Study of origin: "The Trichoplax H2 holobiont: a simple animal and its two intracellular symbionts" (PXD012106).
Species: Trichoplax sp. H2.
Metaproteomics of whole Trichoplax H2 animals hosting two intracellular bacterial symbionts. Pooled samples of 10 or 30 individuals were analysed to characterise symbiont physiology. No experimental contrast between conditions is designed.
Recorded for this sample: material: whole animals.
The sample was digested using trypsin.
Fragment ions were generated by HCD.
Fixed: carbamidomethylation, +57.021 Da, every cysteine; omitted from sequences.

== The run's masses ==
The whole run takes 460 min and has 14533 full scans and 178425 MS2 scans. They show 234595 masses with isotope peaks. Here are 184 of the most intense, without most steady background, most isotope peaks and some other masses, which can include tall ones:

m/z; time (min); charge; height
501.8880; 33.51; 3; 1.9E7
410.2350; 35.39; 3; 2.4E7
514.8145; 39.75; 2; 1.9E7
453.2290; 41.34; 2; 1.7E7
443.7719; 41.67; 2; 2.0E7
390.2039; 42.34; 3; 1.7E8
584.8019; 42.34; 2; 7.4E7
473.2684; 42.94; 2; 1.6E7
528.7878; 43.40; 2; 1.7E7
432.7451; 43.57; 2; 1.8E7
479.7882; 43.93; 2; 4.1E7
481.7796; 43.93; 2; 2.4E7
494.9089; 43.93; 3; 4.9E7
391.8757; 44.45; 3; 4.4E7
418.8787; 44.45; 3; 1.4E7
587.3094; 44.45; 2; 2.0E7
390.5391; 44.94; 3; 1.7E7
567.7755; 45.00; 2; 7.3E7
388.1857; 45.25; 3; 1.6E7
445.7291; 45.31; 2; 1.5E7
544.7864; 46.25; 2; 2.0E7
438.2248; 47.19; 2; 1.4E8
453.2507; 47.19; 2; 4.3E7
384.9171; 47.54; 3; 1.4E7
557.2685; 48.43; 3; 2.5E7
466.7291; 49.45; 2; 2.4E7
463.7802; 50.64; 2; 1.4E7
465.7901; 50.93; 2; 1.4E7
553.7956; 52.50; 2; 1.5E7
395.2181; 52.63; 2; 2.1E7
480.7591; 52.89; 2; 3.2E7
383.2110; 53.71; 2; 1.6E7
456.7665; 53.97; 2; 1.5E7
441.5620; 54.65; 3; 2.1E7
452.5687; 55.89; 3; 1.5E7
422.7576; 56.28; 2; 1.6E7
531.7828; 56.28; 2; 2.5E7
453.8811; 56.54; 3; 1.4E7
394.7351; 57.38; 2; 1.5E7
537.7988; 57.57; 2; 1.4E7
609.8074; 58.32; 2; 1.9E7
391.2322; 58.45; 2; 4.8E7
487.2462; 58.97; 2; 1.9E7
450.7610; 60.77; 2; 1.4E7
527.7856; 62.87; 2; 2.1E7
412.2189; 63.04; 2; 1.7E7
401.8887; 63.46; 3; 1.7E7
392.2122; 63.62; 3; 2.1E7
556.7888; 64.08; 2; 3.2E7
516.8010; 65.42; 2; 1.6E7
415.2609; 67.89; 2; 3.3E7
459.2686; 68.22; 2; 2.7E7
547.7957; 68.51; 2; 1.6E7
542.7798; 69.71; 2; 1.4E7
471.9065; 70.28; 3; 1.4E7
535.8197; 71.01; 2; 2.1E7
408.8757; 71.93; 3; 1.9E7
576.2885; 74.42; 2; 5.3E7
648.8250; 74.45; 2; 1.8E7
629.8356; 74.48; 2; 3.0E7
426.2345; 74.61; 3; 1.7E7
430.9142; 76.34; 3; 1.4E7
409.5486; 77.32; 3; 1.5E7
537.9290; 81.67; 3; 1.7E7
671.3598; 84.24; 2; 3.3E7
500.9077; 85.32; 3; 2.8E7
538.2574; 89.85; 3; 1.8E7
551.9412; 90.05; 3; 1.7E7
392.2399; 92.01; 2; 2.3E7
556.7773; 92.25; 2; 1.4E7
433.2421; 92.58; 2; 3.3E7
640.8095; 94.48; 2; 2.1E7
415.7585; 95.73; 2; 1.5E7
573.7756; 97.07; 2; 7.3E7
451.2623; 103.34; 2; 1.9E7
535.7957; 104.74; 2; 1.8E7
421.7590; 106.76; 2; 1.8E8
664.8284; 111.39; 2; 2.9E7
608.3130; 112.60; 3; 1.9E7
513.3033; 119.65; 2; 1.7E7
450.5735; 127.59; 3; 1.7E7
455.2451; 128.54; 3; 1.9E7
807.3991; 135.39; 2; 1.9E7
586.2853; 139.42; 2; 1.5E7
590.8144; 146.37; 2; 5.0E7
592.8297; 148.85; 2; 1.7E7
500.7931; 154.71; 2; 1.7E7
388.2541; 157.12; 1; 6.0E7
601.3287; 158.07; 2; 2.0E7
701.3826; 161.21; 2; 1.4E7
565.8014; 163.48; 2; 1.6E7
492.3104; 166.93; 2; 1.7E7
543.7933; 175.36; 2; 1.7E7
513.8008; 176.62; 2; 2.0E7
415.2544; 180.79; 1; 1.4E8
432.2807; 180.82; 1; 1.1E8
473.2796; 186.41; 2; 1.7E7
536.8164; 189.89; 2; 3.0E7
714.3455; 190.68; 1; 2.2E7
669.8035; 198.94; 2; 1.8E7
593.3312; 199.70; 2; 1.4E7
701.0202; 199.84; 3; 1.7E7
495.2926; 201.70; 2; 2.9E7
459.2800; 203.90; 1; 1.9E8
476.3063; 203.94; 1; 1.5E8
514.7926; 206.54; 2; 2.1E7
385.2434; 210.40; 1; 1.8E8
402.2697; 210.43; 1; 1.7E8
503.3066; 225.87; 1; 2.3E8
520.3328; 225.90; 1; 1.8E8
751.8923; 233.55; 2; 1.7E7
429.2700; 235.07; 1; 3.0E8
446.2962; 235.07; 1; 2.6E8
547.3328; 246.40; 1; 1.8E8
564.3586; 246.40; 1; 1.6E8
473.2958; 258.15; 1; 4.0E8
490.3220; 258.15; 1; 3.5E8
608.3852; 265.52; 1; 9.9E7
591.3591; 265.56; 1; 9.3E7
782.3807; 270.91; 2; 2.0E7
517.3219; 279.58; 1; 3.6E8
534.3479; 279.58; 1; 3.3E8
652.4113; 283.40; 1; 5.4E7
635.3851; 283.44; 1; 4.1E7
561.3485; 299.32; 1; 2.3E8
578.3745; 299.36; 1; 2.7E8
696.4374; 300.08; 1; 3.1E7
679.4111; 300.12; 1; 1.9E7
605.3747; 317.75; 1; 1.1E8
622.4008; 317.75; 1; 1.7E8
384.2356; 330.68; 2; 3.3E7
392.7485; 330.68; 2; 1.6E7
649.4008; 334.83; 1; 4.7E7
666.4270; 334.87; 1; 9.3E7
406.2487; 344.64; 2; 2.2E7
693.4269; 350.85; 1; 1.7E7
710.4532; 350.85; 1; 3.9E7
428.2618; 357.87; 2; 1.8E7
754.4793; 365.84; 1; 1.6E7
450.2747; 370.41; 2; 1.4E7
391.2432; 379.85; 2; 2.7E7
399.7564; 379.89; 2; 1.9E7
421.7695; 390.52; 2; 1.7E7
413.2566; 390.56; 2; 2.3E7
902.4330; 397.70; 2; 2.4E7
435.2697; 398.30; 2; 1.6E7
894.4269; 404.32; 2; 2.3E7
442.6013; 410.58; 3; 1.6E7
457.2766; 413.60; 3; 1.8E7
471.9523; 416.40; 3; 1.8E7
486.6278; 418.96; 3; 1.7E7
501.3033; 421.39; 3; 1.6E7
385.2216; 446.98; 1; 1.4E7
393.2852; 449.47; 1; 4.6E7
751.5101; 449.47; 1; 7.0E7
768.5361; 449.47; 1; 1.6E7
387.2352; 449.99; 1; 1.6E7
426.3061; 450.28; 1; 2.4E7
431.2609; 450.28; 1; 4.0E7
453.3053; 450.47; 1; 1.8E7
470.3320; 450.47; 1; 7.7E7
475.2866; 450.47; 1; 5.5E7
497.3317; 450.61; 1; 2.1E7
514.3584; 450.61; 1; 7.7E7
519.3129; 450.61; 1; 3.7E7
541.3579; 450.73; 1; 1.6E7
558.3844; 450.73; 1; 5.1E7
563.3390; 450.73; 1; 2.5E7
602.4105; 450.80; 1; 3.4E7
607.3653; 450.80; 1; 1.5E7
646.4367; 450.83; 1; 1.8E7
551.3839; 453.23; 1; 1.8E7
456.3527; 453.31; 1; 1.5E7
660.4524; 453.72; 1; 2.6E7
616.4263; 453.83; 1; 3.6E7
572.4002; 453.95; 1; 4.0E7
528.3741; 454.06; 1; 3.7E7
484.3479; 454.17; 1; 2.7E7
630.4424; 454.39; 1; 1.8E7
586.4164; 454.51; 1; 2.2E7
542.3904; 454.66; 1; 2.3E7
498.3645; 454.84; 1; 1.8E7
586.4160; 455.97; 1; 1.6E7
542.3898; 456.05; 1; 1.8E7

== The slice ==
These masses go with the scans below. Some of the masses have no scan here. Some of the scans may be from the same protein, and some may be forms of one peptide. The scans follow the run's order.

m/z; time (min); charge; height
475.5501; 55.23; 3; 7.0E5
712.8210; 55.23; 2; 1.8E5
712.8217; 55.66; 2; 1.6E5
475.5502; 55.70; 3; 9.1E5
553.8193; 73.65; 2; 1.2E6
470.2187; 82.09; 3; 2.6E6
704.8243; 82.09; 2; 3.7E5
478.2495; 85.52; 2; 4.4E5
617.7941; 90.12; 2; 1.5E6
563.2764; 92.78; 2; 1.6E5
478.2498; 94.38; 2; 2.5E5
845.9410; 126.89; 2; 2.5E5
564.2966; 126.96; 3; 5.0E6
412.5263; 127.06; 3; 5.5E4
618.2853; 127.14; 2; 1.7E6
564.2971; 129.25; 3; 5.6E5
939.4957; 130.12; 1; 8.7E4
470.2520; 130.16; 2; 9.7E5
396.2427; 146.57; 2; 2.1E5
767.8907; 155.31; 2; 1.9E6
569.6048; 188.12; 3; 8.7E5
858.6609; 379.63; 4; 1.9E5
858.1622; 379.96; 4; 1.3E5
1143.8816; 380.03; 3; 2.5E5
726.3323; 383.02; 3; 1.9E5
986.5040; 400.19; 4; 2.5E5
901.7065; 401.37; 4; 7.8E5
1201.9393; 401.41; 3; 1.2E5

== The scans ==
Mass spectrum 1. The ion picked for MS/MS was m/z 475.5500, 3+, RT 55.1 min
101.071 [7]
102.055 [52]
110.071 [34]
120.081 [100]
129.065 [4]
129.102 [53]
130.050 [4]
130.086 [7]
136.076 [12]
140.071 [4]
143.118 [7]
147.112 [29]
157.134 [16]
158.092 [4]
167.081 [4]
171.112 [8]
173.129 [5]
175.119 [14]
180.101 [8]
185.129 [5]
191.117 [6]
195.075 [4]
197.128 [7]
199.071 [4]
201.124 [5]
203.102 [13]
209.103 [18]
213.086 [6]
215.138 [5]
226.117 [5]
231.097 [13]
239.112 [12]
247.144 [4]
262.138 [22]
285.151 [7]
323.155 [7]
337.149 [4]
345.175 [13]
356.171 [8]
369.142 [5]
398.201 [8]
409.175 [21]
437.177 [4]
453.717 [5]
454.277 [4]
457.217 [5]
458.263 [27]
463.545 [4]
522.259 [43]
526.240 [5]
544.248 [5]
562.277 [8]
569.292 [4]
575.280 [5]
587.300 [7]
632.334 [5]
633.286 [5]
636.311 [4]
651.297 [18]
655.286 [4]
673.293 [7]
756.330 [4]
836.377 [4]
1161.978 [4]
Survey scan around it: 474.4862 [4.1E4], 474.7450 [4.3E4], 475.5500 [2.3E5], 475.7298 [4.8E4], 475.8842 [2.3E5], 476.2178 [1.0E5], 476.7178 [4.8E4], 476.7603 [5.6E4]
Assignments: y1 147.112 | y2 262.138 | y3 409.175 | y4 522.259 | y5 651.297 | b3 356.171 | b4 457.217 | b5 544.248 | b6 673.293 | b6++ 337.149 | y1-H2O 129.102 | y1-NH3 130.086 | y3-CH4SO 345.175 | y4-CH4SO 458.263 | y5-CH4SO 587.300 | y5-H2O 633.286 | b5-H2O 526.240 | b6-H2O 655.286 | b7-H2O 756.330 | a2 191.117 | internal-ET-CO 203.102 | internal-AH 209.103 | internal-ET-H2O 213.086 | internal-ET 231.097 | internal-HT 239.112 | imm E 102.055 | imm H 110.071 | imm F 120.081
Suggested sequence: FAHTSETELM(+15.99)DK (99%)

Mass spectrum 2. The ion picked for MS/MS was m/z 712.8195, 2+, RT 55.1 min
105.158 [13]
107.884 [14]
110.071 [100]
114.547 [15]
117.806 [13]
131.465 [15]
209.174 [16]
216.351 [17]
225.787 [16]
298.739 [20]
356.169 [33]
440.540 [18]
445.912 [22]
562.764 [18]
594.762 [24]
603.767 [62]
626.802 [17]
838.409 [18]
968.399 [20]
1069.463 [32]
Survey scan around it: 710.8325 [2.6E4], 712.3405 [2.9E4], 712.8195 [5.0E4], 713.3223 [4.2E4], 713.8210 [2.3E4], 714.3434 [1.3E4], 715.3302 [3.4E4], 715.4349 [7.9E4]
Assignments: y9 1069.463 | y10++ 603.767 | b3 356.169 | y10-H2O++ 594.762 | imm H 110.071
Suggested sequence: FAHTSETELM(+15.99)DK (60%)

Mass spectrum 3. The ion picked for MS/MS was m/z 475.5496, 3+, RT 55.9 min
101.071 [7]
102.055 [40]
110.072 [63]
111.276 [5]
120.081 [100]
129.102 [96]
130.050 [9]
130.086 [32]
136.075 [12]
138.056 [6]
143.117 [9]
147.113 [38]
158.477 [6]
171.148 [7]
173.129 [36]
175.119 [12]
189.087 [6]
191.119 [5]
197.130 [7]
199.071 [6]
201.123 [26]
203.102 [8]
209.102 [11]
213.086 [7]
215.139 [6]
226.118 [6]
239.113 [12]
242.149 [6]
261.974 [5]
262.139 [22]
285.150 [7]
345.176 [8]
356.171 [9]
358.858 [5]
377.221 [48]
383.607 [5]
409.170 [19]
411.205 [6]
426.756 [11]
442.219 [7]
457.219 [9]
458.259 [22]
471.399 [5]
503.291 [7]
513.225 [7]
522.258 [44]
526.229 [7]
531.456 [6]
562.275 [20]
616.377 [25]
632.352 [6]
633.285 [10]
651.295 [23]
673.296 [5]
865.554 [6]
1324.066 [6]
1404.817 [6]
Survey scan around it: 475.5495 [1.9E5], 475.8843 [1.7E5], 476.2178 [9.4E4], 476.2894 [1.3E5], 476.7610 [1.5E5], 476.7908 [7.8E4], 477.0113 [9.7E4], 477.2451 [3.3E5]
Same precursor as scan 1. Shared peaks include scan 1's b3, b4, b6, y1, y2, y3, y4 and y5.
Assignments: y1 147.113 | y2 262.139 | y3 409.170 | y4 522.258 | y5 651.295 | b3 356.171 | b4 457.219 | b6 673.296 | y1-H2O 129.102 | y1-NH3 130.086 | y3-CH4SO 345.176 | y4-CH4SO 458.259 | y5-H2O 633.285 | y9-H2O++ 526.229 | a2 191.119 | internal-TS 189.087 | internal-AH 209.102 | internal-HT 239.113 | imm E 102.055 | imm H 110.072 | imm F 120.081
Suggested sequence: FAHTSETELM(+15.99)DK (99%)

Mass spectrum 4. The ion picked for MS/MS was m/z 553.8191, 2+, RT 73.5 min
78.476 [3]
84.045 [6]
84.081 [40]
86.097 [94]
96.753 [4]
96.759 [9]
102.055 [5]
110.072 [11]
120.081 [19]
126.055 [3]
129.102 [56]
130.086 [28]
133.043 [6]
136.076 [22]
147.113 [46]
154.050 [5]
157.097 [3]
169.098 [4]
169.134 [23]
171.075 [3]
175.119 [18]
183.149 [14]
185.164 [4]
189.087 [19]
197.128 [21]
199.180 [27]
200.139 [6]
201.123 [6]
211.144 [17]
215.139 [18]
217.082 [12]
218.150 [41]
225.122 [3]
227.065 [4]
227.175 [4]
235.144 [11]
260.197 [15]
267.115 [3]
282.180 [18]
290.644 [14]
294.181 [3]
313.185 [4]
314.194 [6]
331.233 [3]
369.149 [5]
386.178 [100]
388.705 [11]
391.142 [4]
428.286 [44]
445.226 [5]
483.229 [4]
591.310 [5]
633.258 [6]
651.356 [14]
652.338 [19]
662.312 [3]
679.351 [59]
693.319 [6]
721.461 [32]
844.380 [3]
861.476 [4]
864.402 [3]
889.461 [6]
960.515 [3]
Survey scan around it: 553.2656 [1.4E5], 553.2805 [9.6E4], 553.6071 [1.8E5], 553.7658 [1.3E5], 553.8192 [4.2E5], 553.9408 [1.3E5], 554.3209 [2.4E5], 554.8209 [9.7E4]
Assignments: y1 147.113 | y2 218.150 | y3 331.233 | y4 428.286 | y7 721.461 | b3 386.178 | b4 483.229 | b5++ 290.644 | b6 679.351 | b7++ 388.705 | b9 960.515 | y1-H2O 129.102 | y1-NH3 130.086 | y2-H2O 200.139 | y2-NH3 201.123 | b3-NH3 369.149 | a6 651.356 | internal-PV-CO 169.134 | internal-PL-CO 183.149 | internal-PV 197.128 | internal-PL 211.144 | internal-PLA 282.180 | internal-PPV 294.181 | imm K-NH3 84.081 | imm L/I 86.097
Suggested sequence: RNDPPVPLAK (99%)

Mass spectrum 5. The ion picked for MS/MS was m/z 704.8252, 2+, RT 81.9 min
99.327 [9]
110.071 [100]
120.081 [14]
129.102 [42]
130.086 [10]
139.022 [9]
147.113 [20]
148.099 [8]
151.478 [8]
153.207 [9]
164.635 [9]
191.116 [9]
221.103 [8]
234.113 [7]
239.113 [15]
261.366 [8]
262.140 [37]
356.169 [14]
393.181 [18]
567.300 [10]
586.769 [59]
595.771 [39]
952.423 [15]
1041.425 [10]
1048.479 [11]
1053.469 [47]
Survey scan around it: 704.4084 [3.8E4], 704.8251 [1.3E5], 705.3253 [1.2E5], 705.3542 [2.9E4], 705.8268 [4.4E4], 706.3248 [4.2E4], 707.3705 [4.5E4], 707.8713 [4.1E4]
Against scan 3, the neutral mass is about 15.99 Da lighter. The peaks in common include that scan's b3, y1 and y2. Moved by the same mass: that scan's y3 to 393.181.
Assignments: y1 147.113 | y2 262.140 | y3 393.181 | y8 952.423 | y9 1053.469 | y10++ 595.771 | b3 356.169 | y1-H2O 129.102 | y1-NH3 130.086 | y10-H2O++ 586.769 | a2 191.116 | internal-HT-H2O 221.103 | internal-HT 239.113 | imm H 110.071 | imm F 120.081
Suggested sequence: FAHTSETELMDK (99%)

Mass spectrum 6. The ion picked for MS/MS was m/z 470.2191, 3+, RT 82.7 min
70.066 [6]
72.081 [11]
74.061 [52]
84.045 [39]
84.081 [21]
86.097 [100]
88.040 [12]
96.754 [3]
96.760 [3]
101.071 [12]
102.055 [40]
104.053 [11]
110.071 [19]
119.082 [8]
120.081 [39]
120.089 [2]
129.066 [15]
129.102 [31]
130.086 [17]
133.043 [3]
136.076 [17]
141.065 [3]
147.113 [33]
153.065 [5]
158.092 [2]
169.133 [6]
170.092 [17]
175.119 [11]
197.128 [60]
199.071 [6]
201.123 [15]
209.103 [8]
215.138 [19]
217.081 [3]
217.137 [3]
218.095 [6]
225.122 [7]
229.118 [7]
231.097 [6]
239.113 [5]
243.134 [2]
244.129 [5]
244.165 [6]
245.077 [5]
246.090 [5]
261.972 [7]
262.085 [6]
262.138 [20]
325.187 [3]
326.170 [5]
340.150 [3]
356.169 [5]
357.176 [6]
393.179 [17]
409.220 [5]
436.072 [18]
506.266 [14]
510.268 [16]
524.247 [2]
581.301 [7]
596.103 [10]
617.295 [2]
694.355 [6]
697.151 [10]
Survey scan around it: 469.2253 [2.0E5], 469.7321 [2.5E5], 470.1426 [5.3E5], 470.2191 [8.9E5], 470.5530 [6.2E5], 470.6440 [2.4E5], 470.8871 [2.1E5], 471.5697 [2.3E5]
Same neutral mass as scan 5, in a different charge state. The peaks in common include that scan's b3, y1, y2 and y3.
Assignments: y1 147.113 | y1++ 74.061 | y2 262.138 | y3 393.179 | y4 506.266 | b3 356.169 | b4++ 229.118 | y1-H2O 129.102 | y1-NH3 130.086 | y2-H2O 244.129 | y5-H2O 617.295 | imm E-H2O 84.045 | imm K-NH3 84.081 | imm L/I 86.097 | imm D 88.040 | imm E 102.055 | imm M 104.053 | imm H 110.071 | imm F 120.081
Suggested sequence: FAHTSETELMDK (99%)

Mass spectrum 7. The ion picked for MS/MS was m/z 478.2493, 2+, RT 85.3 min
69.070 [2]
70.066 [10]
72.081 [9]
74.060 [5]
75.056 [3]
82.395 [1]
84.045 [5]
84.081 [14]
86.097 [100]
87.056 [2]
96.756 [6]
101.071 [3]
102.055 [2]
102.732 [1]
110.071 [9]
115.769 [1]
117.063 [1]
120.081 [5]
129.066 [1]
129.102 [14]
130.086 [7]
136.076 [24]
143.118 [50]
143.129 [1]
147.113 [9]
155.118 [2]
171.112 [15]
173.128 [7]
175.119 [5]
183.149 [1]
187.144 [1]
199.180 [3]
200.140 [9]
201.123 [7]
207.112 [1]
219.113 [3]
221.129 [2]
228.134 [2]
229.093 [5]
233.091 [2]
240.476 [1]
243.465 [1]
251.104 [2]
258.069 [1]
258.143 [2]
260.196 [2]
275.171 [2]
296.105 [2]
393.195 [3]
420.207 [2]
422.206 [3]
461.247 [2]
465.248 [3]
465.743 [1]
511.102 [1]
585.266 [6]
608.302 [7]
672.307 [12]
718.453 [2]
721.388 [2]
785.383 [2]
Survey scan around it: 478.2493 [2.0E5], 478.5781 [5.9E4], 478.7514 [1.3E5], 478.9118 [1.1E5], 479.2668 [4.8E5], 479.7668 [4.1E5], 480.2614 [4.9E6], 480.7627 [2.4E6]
Assignments: y1 147.113 | y2 275.171 | y3 422.206 | y4 585.266 | y5 672.307 | y6 785.383 | y6++ 393.195 | b2 171.112 | y1-H2O 129.102 | y1-NH3 130.086 | y2-NH3 258.143 | y5-CH4SO 608.302 | y6-CH4SO 721.388 | a2 143.118 | internal-IS-CO 173.128 | internal-IS 201.123 | internal-SY-H2O 233.091 | internal-SY 251.104 | imm Q-NH3 84.045 | imm K-NH3 84.081 | imm L/I 86.097 | imm Q 101.071 | imm Y 136.076
Suggested sequence: GIISYM(+15.99)QK (99%)

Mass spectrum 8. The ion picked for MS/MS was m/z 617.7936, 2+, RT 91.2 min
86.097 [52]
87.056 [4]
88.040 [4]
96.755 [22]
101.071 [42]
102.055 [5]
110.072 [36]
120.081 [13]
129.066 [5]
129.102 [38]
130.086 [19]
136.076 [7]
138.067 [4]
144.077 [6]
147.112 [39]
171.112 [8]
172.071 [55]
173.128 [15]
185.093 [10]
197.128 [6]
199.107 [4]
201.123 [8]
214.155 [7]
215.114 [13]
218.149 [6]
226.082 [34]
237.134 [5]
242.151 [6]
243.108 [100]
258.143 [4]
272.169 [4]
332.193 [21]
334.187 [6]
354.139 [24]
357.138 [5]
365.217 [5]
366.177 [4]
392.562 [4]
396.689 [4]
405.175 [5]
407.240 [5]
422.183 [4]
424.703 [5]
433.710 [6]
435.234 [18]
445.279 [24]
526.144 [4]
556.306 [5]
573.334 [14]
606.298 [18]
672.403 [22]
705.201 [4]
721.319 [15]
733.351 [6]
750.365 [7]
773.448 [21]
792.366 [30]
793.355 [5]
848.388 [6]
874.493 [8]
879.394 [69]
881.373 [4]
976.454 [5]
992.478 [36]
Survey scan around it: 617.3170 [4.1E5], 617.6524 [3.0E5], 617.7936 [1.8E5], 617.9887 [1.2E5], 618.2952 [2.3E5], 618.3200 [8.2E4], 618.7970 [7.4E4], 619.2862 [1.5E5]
Assignments: y2 272.169 | y5 606.298 | y6 721.319 | y7++ 396.689 | y8 879.394 | y9 992.478 | b2 172.071 | b3 243.108 | b3-NH3 226.082 | a1 87.056 | a2 144.077 | a3 215.114 | internal-GA-CO 101.071 | internal-GA 129.066 | internal-LS-CO 173.128 | internal-LS 201.123 | internal-GAL 242.151 | imm L/I 86.097 | imm D 88.040 | imm Y 136.076
Suggested sequence: NGALSADYNGPR (99%)

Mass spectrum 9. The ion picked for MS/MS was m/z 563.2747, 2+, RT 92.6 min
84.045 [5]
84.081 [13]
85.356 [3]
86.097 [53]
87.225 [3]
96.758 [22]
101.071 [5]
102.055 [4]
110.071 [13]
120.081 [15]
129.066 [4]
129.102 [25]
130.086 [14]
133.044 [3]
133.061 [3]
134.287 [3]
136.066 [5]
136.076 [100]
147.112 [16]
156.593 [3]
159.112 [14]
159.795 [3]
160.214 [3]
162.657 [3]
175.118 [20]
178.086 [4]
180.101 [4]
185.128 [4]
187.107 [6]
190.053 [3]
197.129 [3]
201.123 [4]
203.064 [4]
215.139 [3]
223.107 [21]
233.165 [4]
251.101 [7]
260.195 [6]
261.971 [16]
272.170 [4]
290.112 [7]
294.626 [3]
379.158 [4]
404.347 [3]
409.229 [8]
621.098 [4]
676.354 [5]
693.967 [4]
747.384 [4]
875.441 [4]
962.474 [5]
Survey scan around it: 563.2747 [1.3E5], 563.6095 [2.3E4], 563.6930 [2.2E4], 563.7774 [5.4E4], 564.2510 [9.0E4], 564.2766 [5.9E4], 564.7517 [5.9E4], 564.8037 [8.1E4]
Assignments: y1 147.112 | y2 260.195 | y6 676.354 | y7 747.384 | y9 875.441 | y10 962.474 | b2 251.101 | b4 379.158 | y1-H2O 129.102 | y1-NH3 130.086 | b3-H2O 290.112 | a2 223.107 | internal-GA-CO 101.071 | internal-GA 129.066 | internal-SV-CO 159.112 | internal-SV 187.107 | imm K-NH3 84.081 | imm L/I 86.097 | imm Y 136.076
Suggested sequence: YSGAASVDDLK (99%)

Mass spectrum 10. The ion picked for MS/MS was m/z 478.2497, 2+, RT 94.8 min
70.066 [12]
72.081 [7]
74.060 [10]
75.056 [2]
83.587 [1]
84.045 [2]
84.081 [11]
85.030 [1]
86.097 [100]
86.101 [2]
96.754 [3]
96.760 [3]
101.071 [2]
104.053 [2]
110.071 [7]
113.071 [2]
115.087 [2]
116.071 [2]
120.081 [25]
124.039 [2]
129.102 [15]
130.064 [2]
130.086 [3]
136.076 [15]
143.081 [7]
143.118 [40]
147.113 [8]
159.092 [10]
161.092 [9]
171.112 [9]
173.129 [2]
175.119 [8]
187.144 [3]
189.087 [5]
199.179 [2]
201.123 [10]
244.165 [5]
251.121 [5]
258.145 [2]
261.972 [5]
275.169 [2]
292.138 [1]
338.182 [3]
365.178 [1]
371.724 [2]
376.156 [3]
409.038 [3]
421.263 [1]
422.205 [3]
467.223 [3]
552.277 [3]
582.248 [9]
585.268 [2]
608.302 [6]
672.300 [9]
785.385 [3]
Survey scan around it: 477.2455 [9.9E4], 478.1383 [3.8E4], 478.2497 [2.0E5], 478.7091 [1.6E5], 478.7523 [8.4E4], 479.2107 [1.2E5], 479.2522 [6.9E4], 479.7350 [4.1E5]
The same precursor as scan 7, but 9 min later. Recurring here: scan 7's b2, y1, y2, y3, y4, y5 and y6.
Assignments: y1 147.113 | y2 275.169 | y3 422.205 | y4 585.268 | y5 672.300 | y6 785.385 | b2 171.112 | y1-H2O 129.102 | y1-NH3 130.086 | y2-NH3 258.145 | y5-CH4SO 608.302 | a2 143.118 | internal-IS-CO 173.129 | internal-IS 201.123 | imm Q-NH3 84.045 | imm K-NH3 84.081 | imm L/I 86.097 | imm Q 101.071 | imm M 104.053 | imm Y 136.076
Suggested sequence: GIISYM(+15.99)QK (99%)

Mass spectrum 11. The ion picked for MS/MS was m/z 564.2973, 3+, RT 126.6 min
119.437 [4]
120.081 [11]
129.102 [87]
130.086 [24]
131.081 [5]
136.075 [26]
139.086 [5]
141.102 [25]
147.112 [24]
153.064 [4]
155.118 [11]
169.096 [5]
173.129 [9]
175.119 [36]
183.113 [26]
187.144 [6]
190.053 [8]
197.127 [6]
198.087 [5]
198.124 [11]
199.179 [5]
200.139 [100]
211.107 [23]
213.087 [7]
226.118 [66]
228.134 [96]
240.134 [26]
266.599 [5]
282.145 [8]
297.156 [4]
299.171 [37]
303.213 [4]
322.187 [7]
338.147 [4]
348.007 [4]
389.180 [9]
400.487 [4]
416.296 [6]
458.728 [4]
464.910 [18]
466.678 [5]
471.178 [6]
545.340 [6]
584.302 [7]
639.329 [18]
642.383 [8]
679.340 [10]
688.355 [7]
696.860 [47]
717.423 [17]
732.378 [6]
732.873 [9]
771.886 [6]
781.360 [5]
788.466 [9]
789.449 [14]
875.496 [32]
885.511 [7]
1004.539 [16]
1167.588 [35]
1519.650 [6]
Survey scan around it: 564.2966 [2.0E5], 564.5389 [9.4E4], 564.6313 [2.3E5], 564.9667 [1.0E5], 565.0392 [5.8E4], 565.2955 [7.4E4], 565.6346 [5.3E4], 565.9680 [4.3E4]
Assignments: y1 175.119 | y2 303.213 | y3 416.296 | y4 545.340 | y6 717.423 | y7 788.466 | y8 875.496 | y9 1004.539 | y10 1167.588 | y10++ 584.302 | y12++ 696.860 | y12+++ 464.910 | y13++ 732.378 | b2 228.134 | b3 299.171 | y11-H2O++ 639.329 | b2-NH3 211.107 | b3-NH3 282.145 | a2 200.139 | internal-AP-CO 141.102 | internal-AP 169.096 | internal-PQ-CO 198.124 | internal-PQ 226.118 | internal-APQ 297.156 | internal-PQY 389.180 | imm Y 136.075
Suggested sequence: NLAPQYESAATELKR (99%)

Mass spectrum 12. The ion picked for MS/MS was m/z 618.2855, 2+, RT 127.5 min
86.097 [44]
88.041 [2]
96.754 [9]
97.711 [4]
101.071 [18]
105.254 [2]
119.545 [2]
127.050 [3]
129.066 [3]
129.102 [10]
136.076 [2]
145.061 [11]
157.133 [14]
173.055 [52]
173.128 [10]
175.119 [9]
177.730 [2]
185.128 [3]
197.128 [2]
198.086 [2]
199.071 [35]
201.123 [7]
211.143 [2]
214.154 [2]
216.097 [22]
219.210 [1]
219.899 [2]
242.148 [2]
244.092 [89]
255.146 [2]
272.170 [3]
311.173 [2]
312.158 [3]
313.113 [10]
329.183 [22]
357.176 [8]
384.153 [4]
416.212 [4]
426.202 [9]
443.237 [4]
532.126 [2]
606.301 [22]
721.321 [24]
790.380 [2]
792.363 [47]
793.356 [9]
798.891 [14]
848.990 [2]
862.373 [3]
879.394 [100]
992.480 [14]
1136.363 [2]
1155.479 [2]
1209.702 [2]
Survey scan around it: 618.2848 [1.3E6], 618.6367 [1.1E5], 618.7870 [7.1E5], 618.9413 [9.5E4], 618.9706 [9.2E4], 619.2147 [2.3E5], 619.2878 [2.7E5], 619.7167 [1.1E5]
Compared with scan 8, the neutral mass is about 0.98 Da heavier. The peaks in common include that scan's y2, y5, y6, y8 and y9. Moved by the same mass: scan 8's b2 to 173.055, b3 to 244.092.
Assignments: y1 175.119 | y2 272.170 | y4 443.237 | y5 606.301 | y6 721.321 | y7 792.363 | y8 879.394 | y9 992.480 | b2 173.055 | b3 244.092 | b4 357.176 | y2-NH3 255.146 | y8-NH3 862.373 | b5-H2O 426.202 | a1 88.041 | a2 145.061 | a3 216.097 | a4 329.183 | internal-GA-CO 101.071 | internal-GA 129.066 | internal-AL-CO 157.133 | internal-LS-CO 173.128 | internal-AL 185.128 | internal-LS 201.123 | internal-GAL 242.148 | imm L/I 86.097 | imm Y 136.076
Suggested sequence: N(+0.98)GALSADYNGPR (98%)

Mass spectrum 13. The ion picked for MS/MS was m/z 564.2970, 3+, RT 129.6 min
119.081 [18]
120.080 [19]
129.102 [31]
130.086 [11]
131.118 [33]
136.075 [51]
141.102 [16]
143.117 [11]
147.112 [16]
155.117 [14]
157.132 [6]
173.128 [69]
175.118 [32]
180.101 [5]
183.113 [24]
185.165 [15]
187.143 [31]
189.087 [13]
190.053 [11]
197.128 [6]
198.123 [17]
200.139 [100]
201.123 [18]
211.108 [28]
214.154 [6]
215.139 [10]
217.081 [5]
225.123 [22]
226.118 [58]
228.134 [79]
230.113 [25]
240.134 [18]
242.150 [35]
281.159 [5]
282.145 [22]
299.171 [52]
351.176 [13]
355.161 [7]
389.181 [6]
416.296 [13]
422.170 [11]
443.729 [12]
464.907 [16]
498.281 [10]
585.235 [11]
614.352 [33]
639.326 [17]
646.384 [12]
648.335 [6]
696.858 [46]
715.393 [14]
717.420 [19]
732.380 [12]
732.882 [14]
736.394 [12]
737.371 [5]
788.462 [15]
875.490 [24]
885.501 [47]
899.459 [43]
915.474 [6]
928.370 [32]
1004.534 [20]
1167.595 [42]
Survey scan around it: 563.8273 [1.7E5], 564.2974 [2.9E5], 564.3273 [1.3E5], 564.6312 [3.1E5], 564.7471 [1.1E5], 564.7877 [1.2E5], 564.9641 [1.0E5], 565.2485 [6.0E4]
Same precursor as scan 11, but 3 min later. The peaks in common include scan 11's y6, y7, y8, y9, y10, y12++, y12+++ and y13++.
Assignments: y1 175.118 | y3 416.296 | y5 646.384 | y6 717.420 | y7 788.462 | y8 875.490 | y9 1004.534 | y10 1167.595 | y11++ 648.335 | y12++ 696.858 | y12+++ 464.907 | y13++ 732.380 | b2 228.134 | b3 299.171 | y11-H2O++ 639.326 | b2-NH3 211.108 | b3-H2O 281.159 | b3-NH3 282.145 | a2 200.139 | internal-ES-CO 189.087 | internal-PQ-CO 198.123 | internal-ES 217.081 | internal-PQ 226.118 | internal-SAA 230.113 | internal-PQY 389.181 | imm Y 136.075 | y13++ isotope 732.882
Suggested sequence: NLAPQYESAATELKR (99%)

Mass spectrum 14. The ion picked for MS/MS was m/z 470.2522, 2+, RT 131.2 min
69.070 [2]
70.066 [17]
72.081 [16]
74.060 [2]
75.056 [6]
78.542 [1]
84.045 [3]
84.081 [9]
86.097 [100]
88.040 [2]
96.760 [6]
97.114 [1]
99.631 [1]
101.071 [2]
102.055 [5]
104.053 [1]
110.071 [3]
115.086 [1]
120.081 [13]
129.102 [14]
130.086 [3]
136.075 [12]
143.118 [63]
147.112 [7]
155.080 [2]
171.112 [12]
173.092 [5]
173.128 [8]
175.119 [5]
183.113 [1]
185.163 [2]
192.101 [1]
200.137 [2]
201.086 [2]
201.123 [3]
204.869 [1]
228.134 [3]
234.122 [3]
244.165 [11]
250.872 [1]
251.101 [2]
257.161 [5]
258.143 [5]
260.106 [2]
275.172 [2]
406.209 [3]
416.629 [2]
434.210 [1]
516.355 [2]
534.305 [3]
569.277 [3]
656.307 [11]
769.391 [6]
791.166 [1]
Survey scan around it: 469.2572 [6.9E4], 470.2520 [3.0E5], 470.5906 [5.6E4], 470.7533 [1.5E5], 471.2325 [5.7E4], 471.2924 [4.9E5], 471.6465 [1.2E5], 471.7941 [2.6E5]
Compared with scan 7, this peptide measures about 15.99 Da lighter. Shared peaks include scan 7's b2, y1 and y2. Shifted by that mass: scan 7's y3 to 406.209, y4 to 569.277, y5 to 656.307, y6 to 769.391.
Assignments: y1 147.112 | y2 275.172 | y3 406.209 | y4 569.277 | y5 656.307 | y6 769.391 | b2 171.112 | y1-H2O 129.102 | y1-NH3 130.086 | y2-H2O 257.161 | y2-NH3 258.143 | a2 143.118 | internal-IS-CO 173.128 | internal-IS-H2O 183.113 | internal-IS 201.123 | internal-SY 251.101 | internal-MQ 260.106 | imm Q-NH3 84.045 | imm K-NH3 84.081 | imm L/I 86.097 | imm Q 101.071 | imm M 104.053 | imm Y 136.075
Suggested sequence: GIISYMQK (99%)

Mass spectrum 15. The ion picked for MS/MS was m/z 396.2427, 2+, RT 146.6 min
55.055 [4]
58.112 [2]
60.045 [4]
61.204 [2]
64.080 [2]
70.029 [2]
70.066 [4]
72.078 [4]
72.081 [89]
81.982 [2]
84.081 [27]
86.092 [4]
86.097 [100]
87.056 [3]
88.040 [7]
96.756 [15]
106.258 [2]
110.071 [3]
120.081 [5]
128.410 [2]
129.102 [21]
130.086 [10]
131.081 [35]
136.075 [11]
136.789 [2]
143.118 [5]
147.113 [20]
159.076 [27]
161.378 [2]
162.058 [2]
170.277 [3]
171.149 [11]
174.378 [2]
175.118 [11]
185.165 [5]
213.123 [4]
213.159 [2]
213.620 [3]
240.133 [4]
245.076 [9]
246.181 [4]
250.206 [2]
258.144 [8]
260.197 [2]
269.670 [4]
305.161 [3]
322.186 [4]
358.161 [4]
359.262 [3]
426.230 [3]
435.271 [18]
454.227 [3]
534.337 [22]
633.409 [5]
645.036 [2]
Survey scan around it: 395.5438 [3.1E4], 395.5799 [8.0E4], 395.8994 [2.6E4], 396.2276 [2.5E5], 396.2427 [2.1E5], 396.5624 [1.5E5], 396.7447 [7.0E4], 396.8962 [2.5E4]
Assignments: y1 175.118 | y2 322.186 | y3 435.271 | y4 534.337 | y5 633.409 | b2 159.076 | b3 258.144 | y2-NH3 305.161 | b3-H2O 240.133 | a1 60.045 | a2 131.081 | internal-VL-CO 185.165 | internal-VL 213.159 | imm V 72.081 | imm L/I 86.097 | imm F 120.081
Suggested sequence: SAVVLFR (99%)

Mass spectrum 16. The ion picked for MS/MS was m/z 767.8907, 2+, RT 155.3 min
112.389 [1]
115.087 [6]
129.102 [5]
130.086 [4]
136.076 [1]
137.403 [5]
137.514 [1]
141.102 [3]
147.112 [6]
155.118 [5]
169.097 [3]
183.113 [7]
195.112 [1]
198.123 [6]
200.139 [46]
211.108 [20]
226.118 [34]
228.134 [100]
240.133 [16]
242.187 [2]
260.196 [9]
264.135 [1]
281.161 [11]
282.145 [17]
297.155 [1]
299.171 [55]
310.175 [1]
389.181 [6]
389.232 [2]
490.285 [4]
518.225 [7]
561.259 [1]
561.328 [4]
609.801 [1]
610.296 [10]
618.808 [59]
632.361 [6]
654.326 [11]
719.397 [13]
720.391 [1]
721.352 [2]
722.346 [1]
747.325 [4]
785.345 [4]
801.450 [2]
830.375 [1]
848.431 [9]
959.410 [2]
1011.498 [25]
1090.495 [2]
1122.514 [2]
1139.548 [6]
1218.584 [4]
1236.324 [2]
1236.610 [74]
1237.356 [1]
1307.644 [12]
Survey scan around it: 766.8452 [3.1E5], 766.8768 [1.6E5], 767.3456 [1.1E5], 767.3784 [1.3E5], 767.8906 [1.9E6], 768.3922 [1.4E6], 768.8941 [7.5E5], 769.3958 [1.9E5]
Relative to scan 13, the neutral mass is about 156.10 Da lighter. Recurring here: scan 13's b2 and b3. Moved by the same mass: that scan's y3 to 260.196 (y2 here), y5 to 490.285 (y4 here), y6 to 561.328 (y5 here), y7 to 632.361 (y6 here), y8 to 719.397 (y7 here).
Assignments: y1 147.112 | y2 260.196 | y4 490.285 | y5 561.328 | y6 632.361 | y7 719.397 | y8 848.431 | y9 1011.498 | y10 1139.548 | y11 1236.610 | y11++ 618.808 | y12 1307.644 | y12++ 654.326 | b2 228.134 | b3 299.171 | y1-H2O 129.102 | y1-NH3 130.086 | y2-H2O 242.187 | y11-H2O++ 609.801 | y11-NH3++ 610.296 | b2-NH3 211.108 | b3-H2O 281.161 | b3-NH3 282.145 | a2 200.139 | internal-AP-CO 141.102 | internal-AP 169.097 | internal-PQ-CO 198.123 | internal-PQ 226.118 | internal-APQ 297.155 | internal-PQY 389.181 | internal-PQYE 518.225 | imm Y 136.076
Suggested sequence: NLAPQYESAATELK (99%)

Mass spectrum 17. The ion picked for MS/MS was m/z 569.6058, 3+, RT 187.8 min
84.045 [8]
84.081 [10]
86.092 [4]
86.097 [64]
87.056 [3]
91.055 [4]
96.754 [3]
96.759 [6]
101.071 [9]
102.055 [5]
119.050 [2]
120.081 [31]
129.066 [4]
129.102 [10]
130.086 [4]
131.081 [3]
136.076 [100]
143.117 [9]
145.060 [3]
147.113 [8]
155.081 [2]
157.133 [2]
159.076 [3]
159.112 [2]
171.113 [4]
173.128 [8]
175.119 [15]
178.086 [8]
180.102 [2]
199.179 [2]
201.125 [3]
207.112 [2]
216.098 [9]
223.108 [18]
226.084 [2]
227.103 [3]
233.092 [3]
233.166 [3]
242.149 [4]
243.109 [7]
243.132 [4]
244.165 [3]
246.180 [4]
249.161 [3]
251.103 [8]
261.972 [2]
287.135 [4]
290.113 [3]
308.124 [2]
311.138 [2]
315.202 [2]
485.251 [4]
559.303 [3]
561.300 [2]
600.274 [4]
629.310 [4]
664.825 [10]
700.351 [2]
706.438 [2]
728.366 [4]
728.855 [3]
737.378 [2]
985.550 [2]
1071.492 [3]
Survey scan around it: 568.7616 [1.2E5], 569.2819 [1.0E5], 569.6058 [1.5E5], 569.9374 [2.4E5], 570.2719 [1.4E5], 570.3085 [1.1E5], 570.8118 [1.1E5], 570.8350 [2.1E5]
Assignments: y1 175.119 | y3 485.251 | y3++ 243.132 | y4 600.274 | y5 728.366 | y8 1071.492 | y10++ 629.310 | y11++ 664.825 | y12++ 700.351 | y13++ 728.855 | b2 251.103 | b3 308.124 | b2-H2O 233.092 | b3-H2O 290.113 | a2 223.108 | internal-GA-CO 101.071 | internal-GA 129.066 | internal-AS-CO 131.081 | internal-SG 145.060 | internal-AS 159.076 | internal-SGA 216.098 | internal-SGAA 287.135 | internal-FY 311.138 | imm K-NH3 84.081 | imm L/I 86.097 | imm F 120.081 | imm Y 136.076
Suggested sequence: YSGAASVDDLKDFYR (99%)

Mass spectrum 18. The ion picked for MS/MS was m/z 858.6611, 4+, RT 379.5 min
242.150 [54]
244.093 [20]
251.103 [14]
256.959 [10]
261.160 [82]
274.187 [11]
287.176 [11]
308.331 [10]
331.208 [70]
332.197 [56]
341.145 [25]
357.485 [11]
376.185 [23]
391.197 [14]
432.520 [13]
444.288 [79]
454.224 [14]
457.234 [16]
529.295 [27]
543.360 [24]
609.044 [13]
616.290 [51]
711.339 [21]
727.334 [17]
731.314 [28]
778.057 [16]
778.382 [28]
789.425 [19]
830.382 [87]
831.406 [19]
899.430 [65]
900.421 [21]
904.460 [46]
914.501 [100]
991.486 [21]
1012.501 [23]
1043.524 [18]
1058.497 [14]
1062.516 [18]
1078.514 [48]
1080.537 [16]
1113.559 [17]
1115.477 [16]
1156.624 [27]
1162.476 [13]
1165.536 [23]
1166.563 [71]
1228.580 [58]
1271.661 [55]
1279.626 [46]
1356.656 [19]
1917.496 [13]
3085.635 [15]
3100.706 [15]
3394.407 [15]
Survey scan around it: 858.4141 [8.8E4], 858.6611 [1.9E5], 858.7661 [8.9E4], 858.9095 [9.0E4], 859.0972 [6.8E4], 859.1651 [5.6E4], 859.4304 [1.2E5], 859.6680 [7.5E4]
Assignments: y2 274.187 | y3 331.208 | y4 444.288 | y5 543.360 | y7 789.425 | y8 904.460 | y9 991.486 | y10 1078.514 | y11 1165.536 | b3 391.197 | b11 1279.626 | internal-PQD 341.145
Suggested sequence: LNYAIANKDEFPQDIEQFGASSSDDMVIGVR at M+2 (75%); or LNYAIANKDEFPQDIEQ(+0.98)FGASSSDDMVIGVR at M+1 (5%); or LNYAIANKDEFPQ(+0.98)DIEQFGASSSDDMVIGVR at M+1 (5%)

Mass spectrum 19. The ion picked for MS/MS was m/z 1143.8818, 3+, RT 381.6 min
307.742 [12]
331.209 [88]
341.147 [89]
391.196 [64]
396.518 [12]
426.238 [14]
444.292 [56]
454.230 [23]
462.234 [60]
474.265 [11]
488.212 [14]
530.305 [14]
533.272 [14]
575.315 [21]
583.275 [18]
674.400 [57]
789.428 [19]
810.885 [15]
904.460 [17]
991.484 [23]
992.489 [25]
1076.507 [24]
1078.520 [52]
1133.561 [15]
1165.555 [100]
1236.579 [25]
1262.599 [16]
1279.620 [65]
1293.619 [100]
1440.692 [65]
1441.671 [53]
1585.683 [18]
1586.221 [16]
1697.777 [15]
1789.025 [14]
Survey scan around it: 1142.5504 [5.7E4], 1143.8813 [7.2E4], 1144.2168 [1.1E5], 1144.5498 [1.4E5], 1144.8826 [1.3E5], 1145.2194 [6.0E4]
Assignments: y3 331.209 | y4 444.292 | y6 674.400 | y7 789.428 | y8 904.460 | y9 991.484 | y10 1078.520 | y11 1165.555 | y11++ 583.275 | y12 1236.579 | y13 1293.619 | y14 1440.692 | y16 1697.777 | b3 391.196 | b4 462.234 | b5 575.315 | b11 1279.620 | b11-NH3 1262.599 | internal-PQD 341.147 | internal-PQDI 454.230 | internal-FPQD 488.212 | y9 isotope 992.489
Suggested sequence: LNYAIANKDEFPQDIEQFGASSSDDMVIGVR (99%)

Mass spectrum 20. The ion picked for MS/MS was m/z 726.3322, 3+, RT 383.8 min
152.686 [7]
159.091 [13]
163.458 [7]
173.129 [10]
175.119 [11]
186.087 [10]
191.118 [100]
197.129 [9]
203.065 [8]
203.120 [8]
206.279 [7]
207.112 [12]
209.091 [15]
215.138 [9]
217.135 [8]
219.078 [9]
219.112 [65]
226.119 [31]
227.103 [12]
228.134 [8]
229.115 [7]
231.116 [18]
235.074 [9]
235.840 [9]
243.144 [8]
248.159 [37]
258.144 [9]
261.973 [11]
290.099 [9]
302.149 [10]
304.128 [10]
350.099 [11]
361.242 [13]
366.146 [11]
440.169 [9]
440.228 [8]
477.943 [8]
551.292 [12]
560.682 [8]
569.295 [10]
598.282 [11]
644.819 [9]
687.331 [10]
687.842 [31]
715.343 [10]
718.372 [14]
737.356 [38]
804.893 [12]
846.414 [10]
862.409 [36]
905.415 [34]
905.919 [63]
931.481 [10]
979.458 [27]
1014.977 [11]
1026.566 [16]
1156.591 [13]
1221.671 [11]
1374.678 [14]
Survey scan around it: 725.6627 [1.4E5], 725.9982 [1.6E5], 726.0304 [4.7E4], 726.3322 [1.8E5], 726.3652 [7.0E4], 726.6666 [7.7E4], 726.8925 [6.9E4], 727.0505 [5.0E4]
Assignments: y2 248.159 | y3 361.242 | y8 1026.566 | y11++ 687.331 | y15++ 905.415 | b2 219.112 | b3 366.146 | y9-H2O++ 569.295 | b3-CH4SO 302.149 | a2 191.118 | internal-SDS 290.099 | internal-M(+15.99)SD 350.099 | y15++ isotope 905.919
Suggested sequence: FAM(+15.99)SDSFSMENFKEFLTK at M+2 (75%)

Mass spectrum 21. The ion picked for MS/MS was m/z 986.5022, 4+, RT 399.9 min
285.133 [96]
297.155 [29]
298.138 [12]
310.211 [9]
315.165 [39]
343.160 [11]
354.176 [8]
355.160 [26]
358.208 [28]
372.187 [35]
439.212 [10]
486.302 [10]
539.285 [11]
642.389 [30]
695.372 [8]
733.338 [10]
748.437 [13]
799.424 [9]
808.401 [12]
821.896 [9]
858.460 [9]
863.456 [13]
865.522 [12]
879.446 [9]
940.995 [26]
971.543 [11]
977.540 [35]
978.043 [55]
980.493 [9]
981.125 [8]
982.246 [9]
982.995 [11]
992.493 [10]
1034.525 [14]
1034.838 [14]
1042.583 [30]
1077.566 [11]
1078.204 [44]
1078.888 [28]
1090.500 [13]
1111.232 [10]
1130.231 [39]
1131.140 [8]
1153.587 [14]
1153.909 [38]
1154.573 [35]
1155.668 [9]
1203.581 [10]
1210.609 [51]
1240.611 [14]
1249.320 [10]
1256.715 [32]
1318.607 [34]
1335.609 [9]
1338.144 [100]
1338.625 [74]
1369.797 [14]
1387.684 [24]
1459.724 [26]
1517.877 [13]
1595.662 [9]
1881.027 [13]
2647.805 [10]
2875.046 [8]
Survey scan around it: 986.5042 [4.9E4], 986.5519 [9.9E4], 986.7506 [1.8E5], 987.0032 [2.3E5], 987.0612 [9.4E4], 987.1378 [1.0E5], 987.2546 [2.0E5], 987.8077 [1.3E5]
Assignments: y3 358.208 | y4 486.302 | y6 748.437 | y7 863.456 | y9 1077.566 | y9++ 539.285 | y10 1240.611 | y11 1387.684 | y16 1881.027 | y16++ 940.995 | y30+++ 1153.587 | b3 315.165 | b4 372.187 | b3-H2O 297.155 | b3-NH3 298.138 | b4-H2O 354.176 | b4-NH3 355.160 | b8-NH3 695.372 | precursor-NH3++++ 982.246 | internal-PLV 310.211
Suggested sequence: NSLGLAGVMTDNNKDQFEKPLVIAFYDVDYVKNPK (90%)

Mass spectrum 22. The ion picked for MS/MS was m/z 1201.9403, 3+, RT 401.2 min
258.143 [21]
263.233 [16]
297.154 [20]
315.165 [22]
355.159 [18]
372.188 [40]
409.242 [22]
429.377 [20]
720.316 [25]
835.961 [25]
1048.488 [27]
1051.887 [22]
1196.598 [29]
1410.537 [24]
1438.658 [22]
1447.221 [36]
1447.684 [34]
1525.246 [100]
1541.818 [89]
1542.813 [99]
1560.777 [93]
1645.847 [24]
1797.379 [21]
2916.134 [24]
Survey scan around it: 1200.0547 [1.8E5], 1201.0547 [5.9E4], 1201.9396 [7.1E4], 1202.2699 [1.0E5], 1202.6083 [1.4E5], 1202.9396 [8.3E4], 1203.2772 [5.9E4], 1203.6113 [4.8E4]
Against scan 21, this peptide measures about 339.18 Da lighter. Recurring here: that scan's b3 and b4. Moved by the same mass: that scan's y11 to 1048.488 (y8 here), y16 to 1541.818 (y13 here).
Assignments: y3 409.242 | y8 1048.488 | y13 1541.818 | b3 315.165 | b4 372.188 | b3-H2O 297.154 | b4-NH3 355.159 | internal-SLG 258.143 | y13 isotope 1542.813
Suggested sequence: NSLGLAGVMTDNNKDQFEKPLVIAFYDVDYVK (60%)

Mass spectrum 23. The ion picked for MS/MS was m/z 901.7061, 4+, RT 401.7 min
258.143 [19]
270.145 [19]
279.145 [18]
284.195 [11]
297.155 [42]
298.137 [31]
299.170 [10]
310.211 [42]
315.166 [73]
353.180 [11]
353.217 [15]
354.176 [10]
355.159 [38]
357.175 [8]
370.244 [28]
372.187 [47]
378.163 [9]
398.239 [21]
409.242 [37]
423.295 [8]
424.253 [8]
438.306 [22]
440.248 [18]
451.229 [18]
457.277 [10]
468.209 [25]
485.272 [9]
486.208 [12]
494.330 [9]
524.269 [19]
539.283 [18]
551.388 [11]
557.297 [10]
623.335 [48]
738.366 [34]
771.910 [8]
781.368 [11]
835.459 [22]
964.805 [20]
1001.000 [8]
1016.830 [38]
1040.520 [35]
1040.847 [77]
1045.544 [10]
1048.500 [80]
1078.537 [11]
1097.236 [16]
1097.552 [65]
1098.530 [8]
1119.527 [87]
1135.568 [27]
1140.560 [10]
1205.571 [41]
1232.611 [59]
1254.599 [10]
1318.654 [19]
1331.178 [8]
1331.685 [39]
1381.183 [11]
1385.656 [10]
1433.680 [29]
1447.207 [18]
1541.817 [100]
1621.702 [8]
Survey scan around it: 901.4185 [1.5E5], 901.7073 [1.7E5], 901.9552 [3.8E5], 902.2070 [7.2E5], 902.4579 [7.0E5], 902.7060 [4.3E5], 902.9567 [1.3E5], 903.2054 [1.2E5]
Compared with scan 21, the neutral mass is about 339.18 Da lighter. Recurring here: scan 21's b3 and b4. Shifted by that mass: that scan's y6 to 409.242 (y3 here), y7 to 524.269 (y4 here), y9 to 738.366 (y6 here), y11 to 1048.500 (y8 here), y16 to 1541.817 (y13 here).
Assignments: y3 409.242 | y4 524.269 | y5 623.335 | y6 738.366 | y8 1048.500 | y9 1119.527 | y10 1232.611 | y11 1331.685 | y13 1541.817 | y14++ 835.459 | y23++ 1381.183 | y24+++ 964.805 | y26+++ 1016.830 | y27+++ 1040.520 | b3 315.166 | b4 372.187 | b5 485.272 | b3-H2O 297.155 | b3-NH3 298.137 | b4-H2O 354.176 | b4-NH3 355.159 | b6-NH3 539.283 | a5 457.277 | internal-EK 258.143 | internal-LGL 284.195 | internal-GLAG 299.170 | internal-PLV 310.211 | internal-YDV 378.163 | internal-PLVI 423.295 | internal-KPLV 438.306 | internal-PLVIA 494.330 | y27+++ isotope 1040.847
Suggested sequence: NSLGLAGVMTDNNKDQFEKPLVIAFYDVDYVK (99%)

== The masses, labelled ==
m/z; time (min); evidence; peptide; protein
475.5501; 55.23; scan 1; FAHTSETELM(+15.99)DK; Protein disulfide-isomerase (B3RSE4)
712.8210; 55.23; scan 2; FAHTSETELM(+15.99)DK (uncertain); Protein disulfide-isomerase (B3RSE4), if the peptide is right
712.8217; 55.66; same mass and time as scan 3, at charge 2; FAHTSETELM(+15.99)DK; Protein disulfide-isomerase (B3RSE4)
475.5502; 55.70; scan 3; FAHTSETELM(+15.99)DK; Protein disulfide-isomerase (B3RSE4)
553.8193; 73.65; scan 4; RNDPPVPLAK; Protein disulfide-isomerase (B3RSE4)
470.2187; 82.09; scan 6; FAHTSETELMDK; Protein disulfide-isomerase (B3RSE4)
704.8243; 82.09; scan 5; FAHTSETELMDK; Protein disulfide-isomerase (B3RSE4)
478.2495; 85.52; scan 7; GIISYM(+15.99)QK; Protein disulfide-isomerase (B3RSE4)
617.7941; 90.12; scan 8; NGALSADYNGPR; Protein disulfide-isomerase (B3RSE4)
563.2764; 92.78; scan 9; YSGAASVDDLK; Protein disulfide-isomerase (B3RSE4)
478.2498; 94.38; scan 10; GIISYM(+15.99)QK; Protein disulfide-isomerase (B3RSE4)
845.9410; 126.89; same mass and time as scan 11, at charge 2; NLAPQYESAATELKR; Protein disulfide-isomerase (B3RSE4)
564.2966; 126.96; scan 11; NLAPQYESAATELKR; Protein disulfide-isomerase (B3RSE4)
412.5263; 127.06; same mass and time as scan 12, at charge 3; N(+0.98)GALSADYNGPR; Protein disulfide-isomerase (B3RSE4)
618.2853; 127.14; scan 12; N(+0.98)GALSADYNGPR; Protein disulfide-isomerase (B3RSE4)
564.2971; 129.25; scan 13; NLAPQYESAATELKR; Protein disulfide-isomerase (B3RSE4)
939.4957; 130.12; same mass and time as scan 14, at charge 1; GIISYMQK; Protein disulfide-isomerase (B3RSE4)
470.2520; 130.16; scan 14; GIISYMQK; Protein disulfide-isomerase (B3RSE4)
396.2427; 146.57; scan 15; SAVVLFR; Protein disulfide-isomerase (B3RSE4)
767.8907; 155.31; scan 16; NLAPQYESAATELK; Protein disulfide-isomerase (B3RSE4)
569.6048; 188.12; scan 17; YSGAASVDDLKDFYR; Protein disulfide-isomerase (B3RSE4)
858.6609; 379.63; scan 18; LNYAIANKDEFPQDIEQFGASSSDDMVIGVR at M+2 (uncertain); Protein disulfide-isomerase (B3RSE4)
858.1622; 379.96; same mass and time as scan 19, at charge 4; LNYAIANKDEFPQDIEQFGASSSDDMVIGVR; Protein disulfide-isomerase (B3RSE4)
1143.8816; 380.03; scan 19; LNYAIANKDEFPQDIEQFGASSSDDMVIGVR; Protein disulfide-isomerase (B3RSE4)
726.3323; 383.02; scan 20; FAM(+15.99)SDSFSMENFKEFLTK at M+2 (uncertain); Protein disulfide-isomerase (B3RSE4), if the peptide is right
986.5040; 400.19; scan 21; NSLGLAGVMTDNNKDQFEKPLVIAFYDVDYVKNPK; Protein disulfide-isomerase (B3RSE4)
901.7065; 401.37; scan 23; NSLGLAGVMTDNNKDQFEKPLVIAFYDVDYVK; Protein disulfide-isomerase (B3RSE4)
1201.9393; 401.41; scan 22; NSLGLAGVMTDNNKDQFEKPLVIAFYDVDYVK (uncertain); Protein disulfide-isomerase (B3RSE4), if the peptide is right

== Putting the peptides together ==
- Scans 1, 3, 4, 5, 6, 7, 8, 9, 10, 11, 12, 13, 14, 15, 16, 17, 18, 19, 21 and 23: 12 peptides of Protein disulfide-isomerase (TRIADDRAFT_63251, B3RSE4, Trichoplax adhaerens). These scans cover residues 53-76, 102-113, 117-124, 157-168, 173-179, 194-208, 210-244 and 267-297 of its 465 residues. Scans 2, 20 and 22 may belong here too.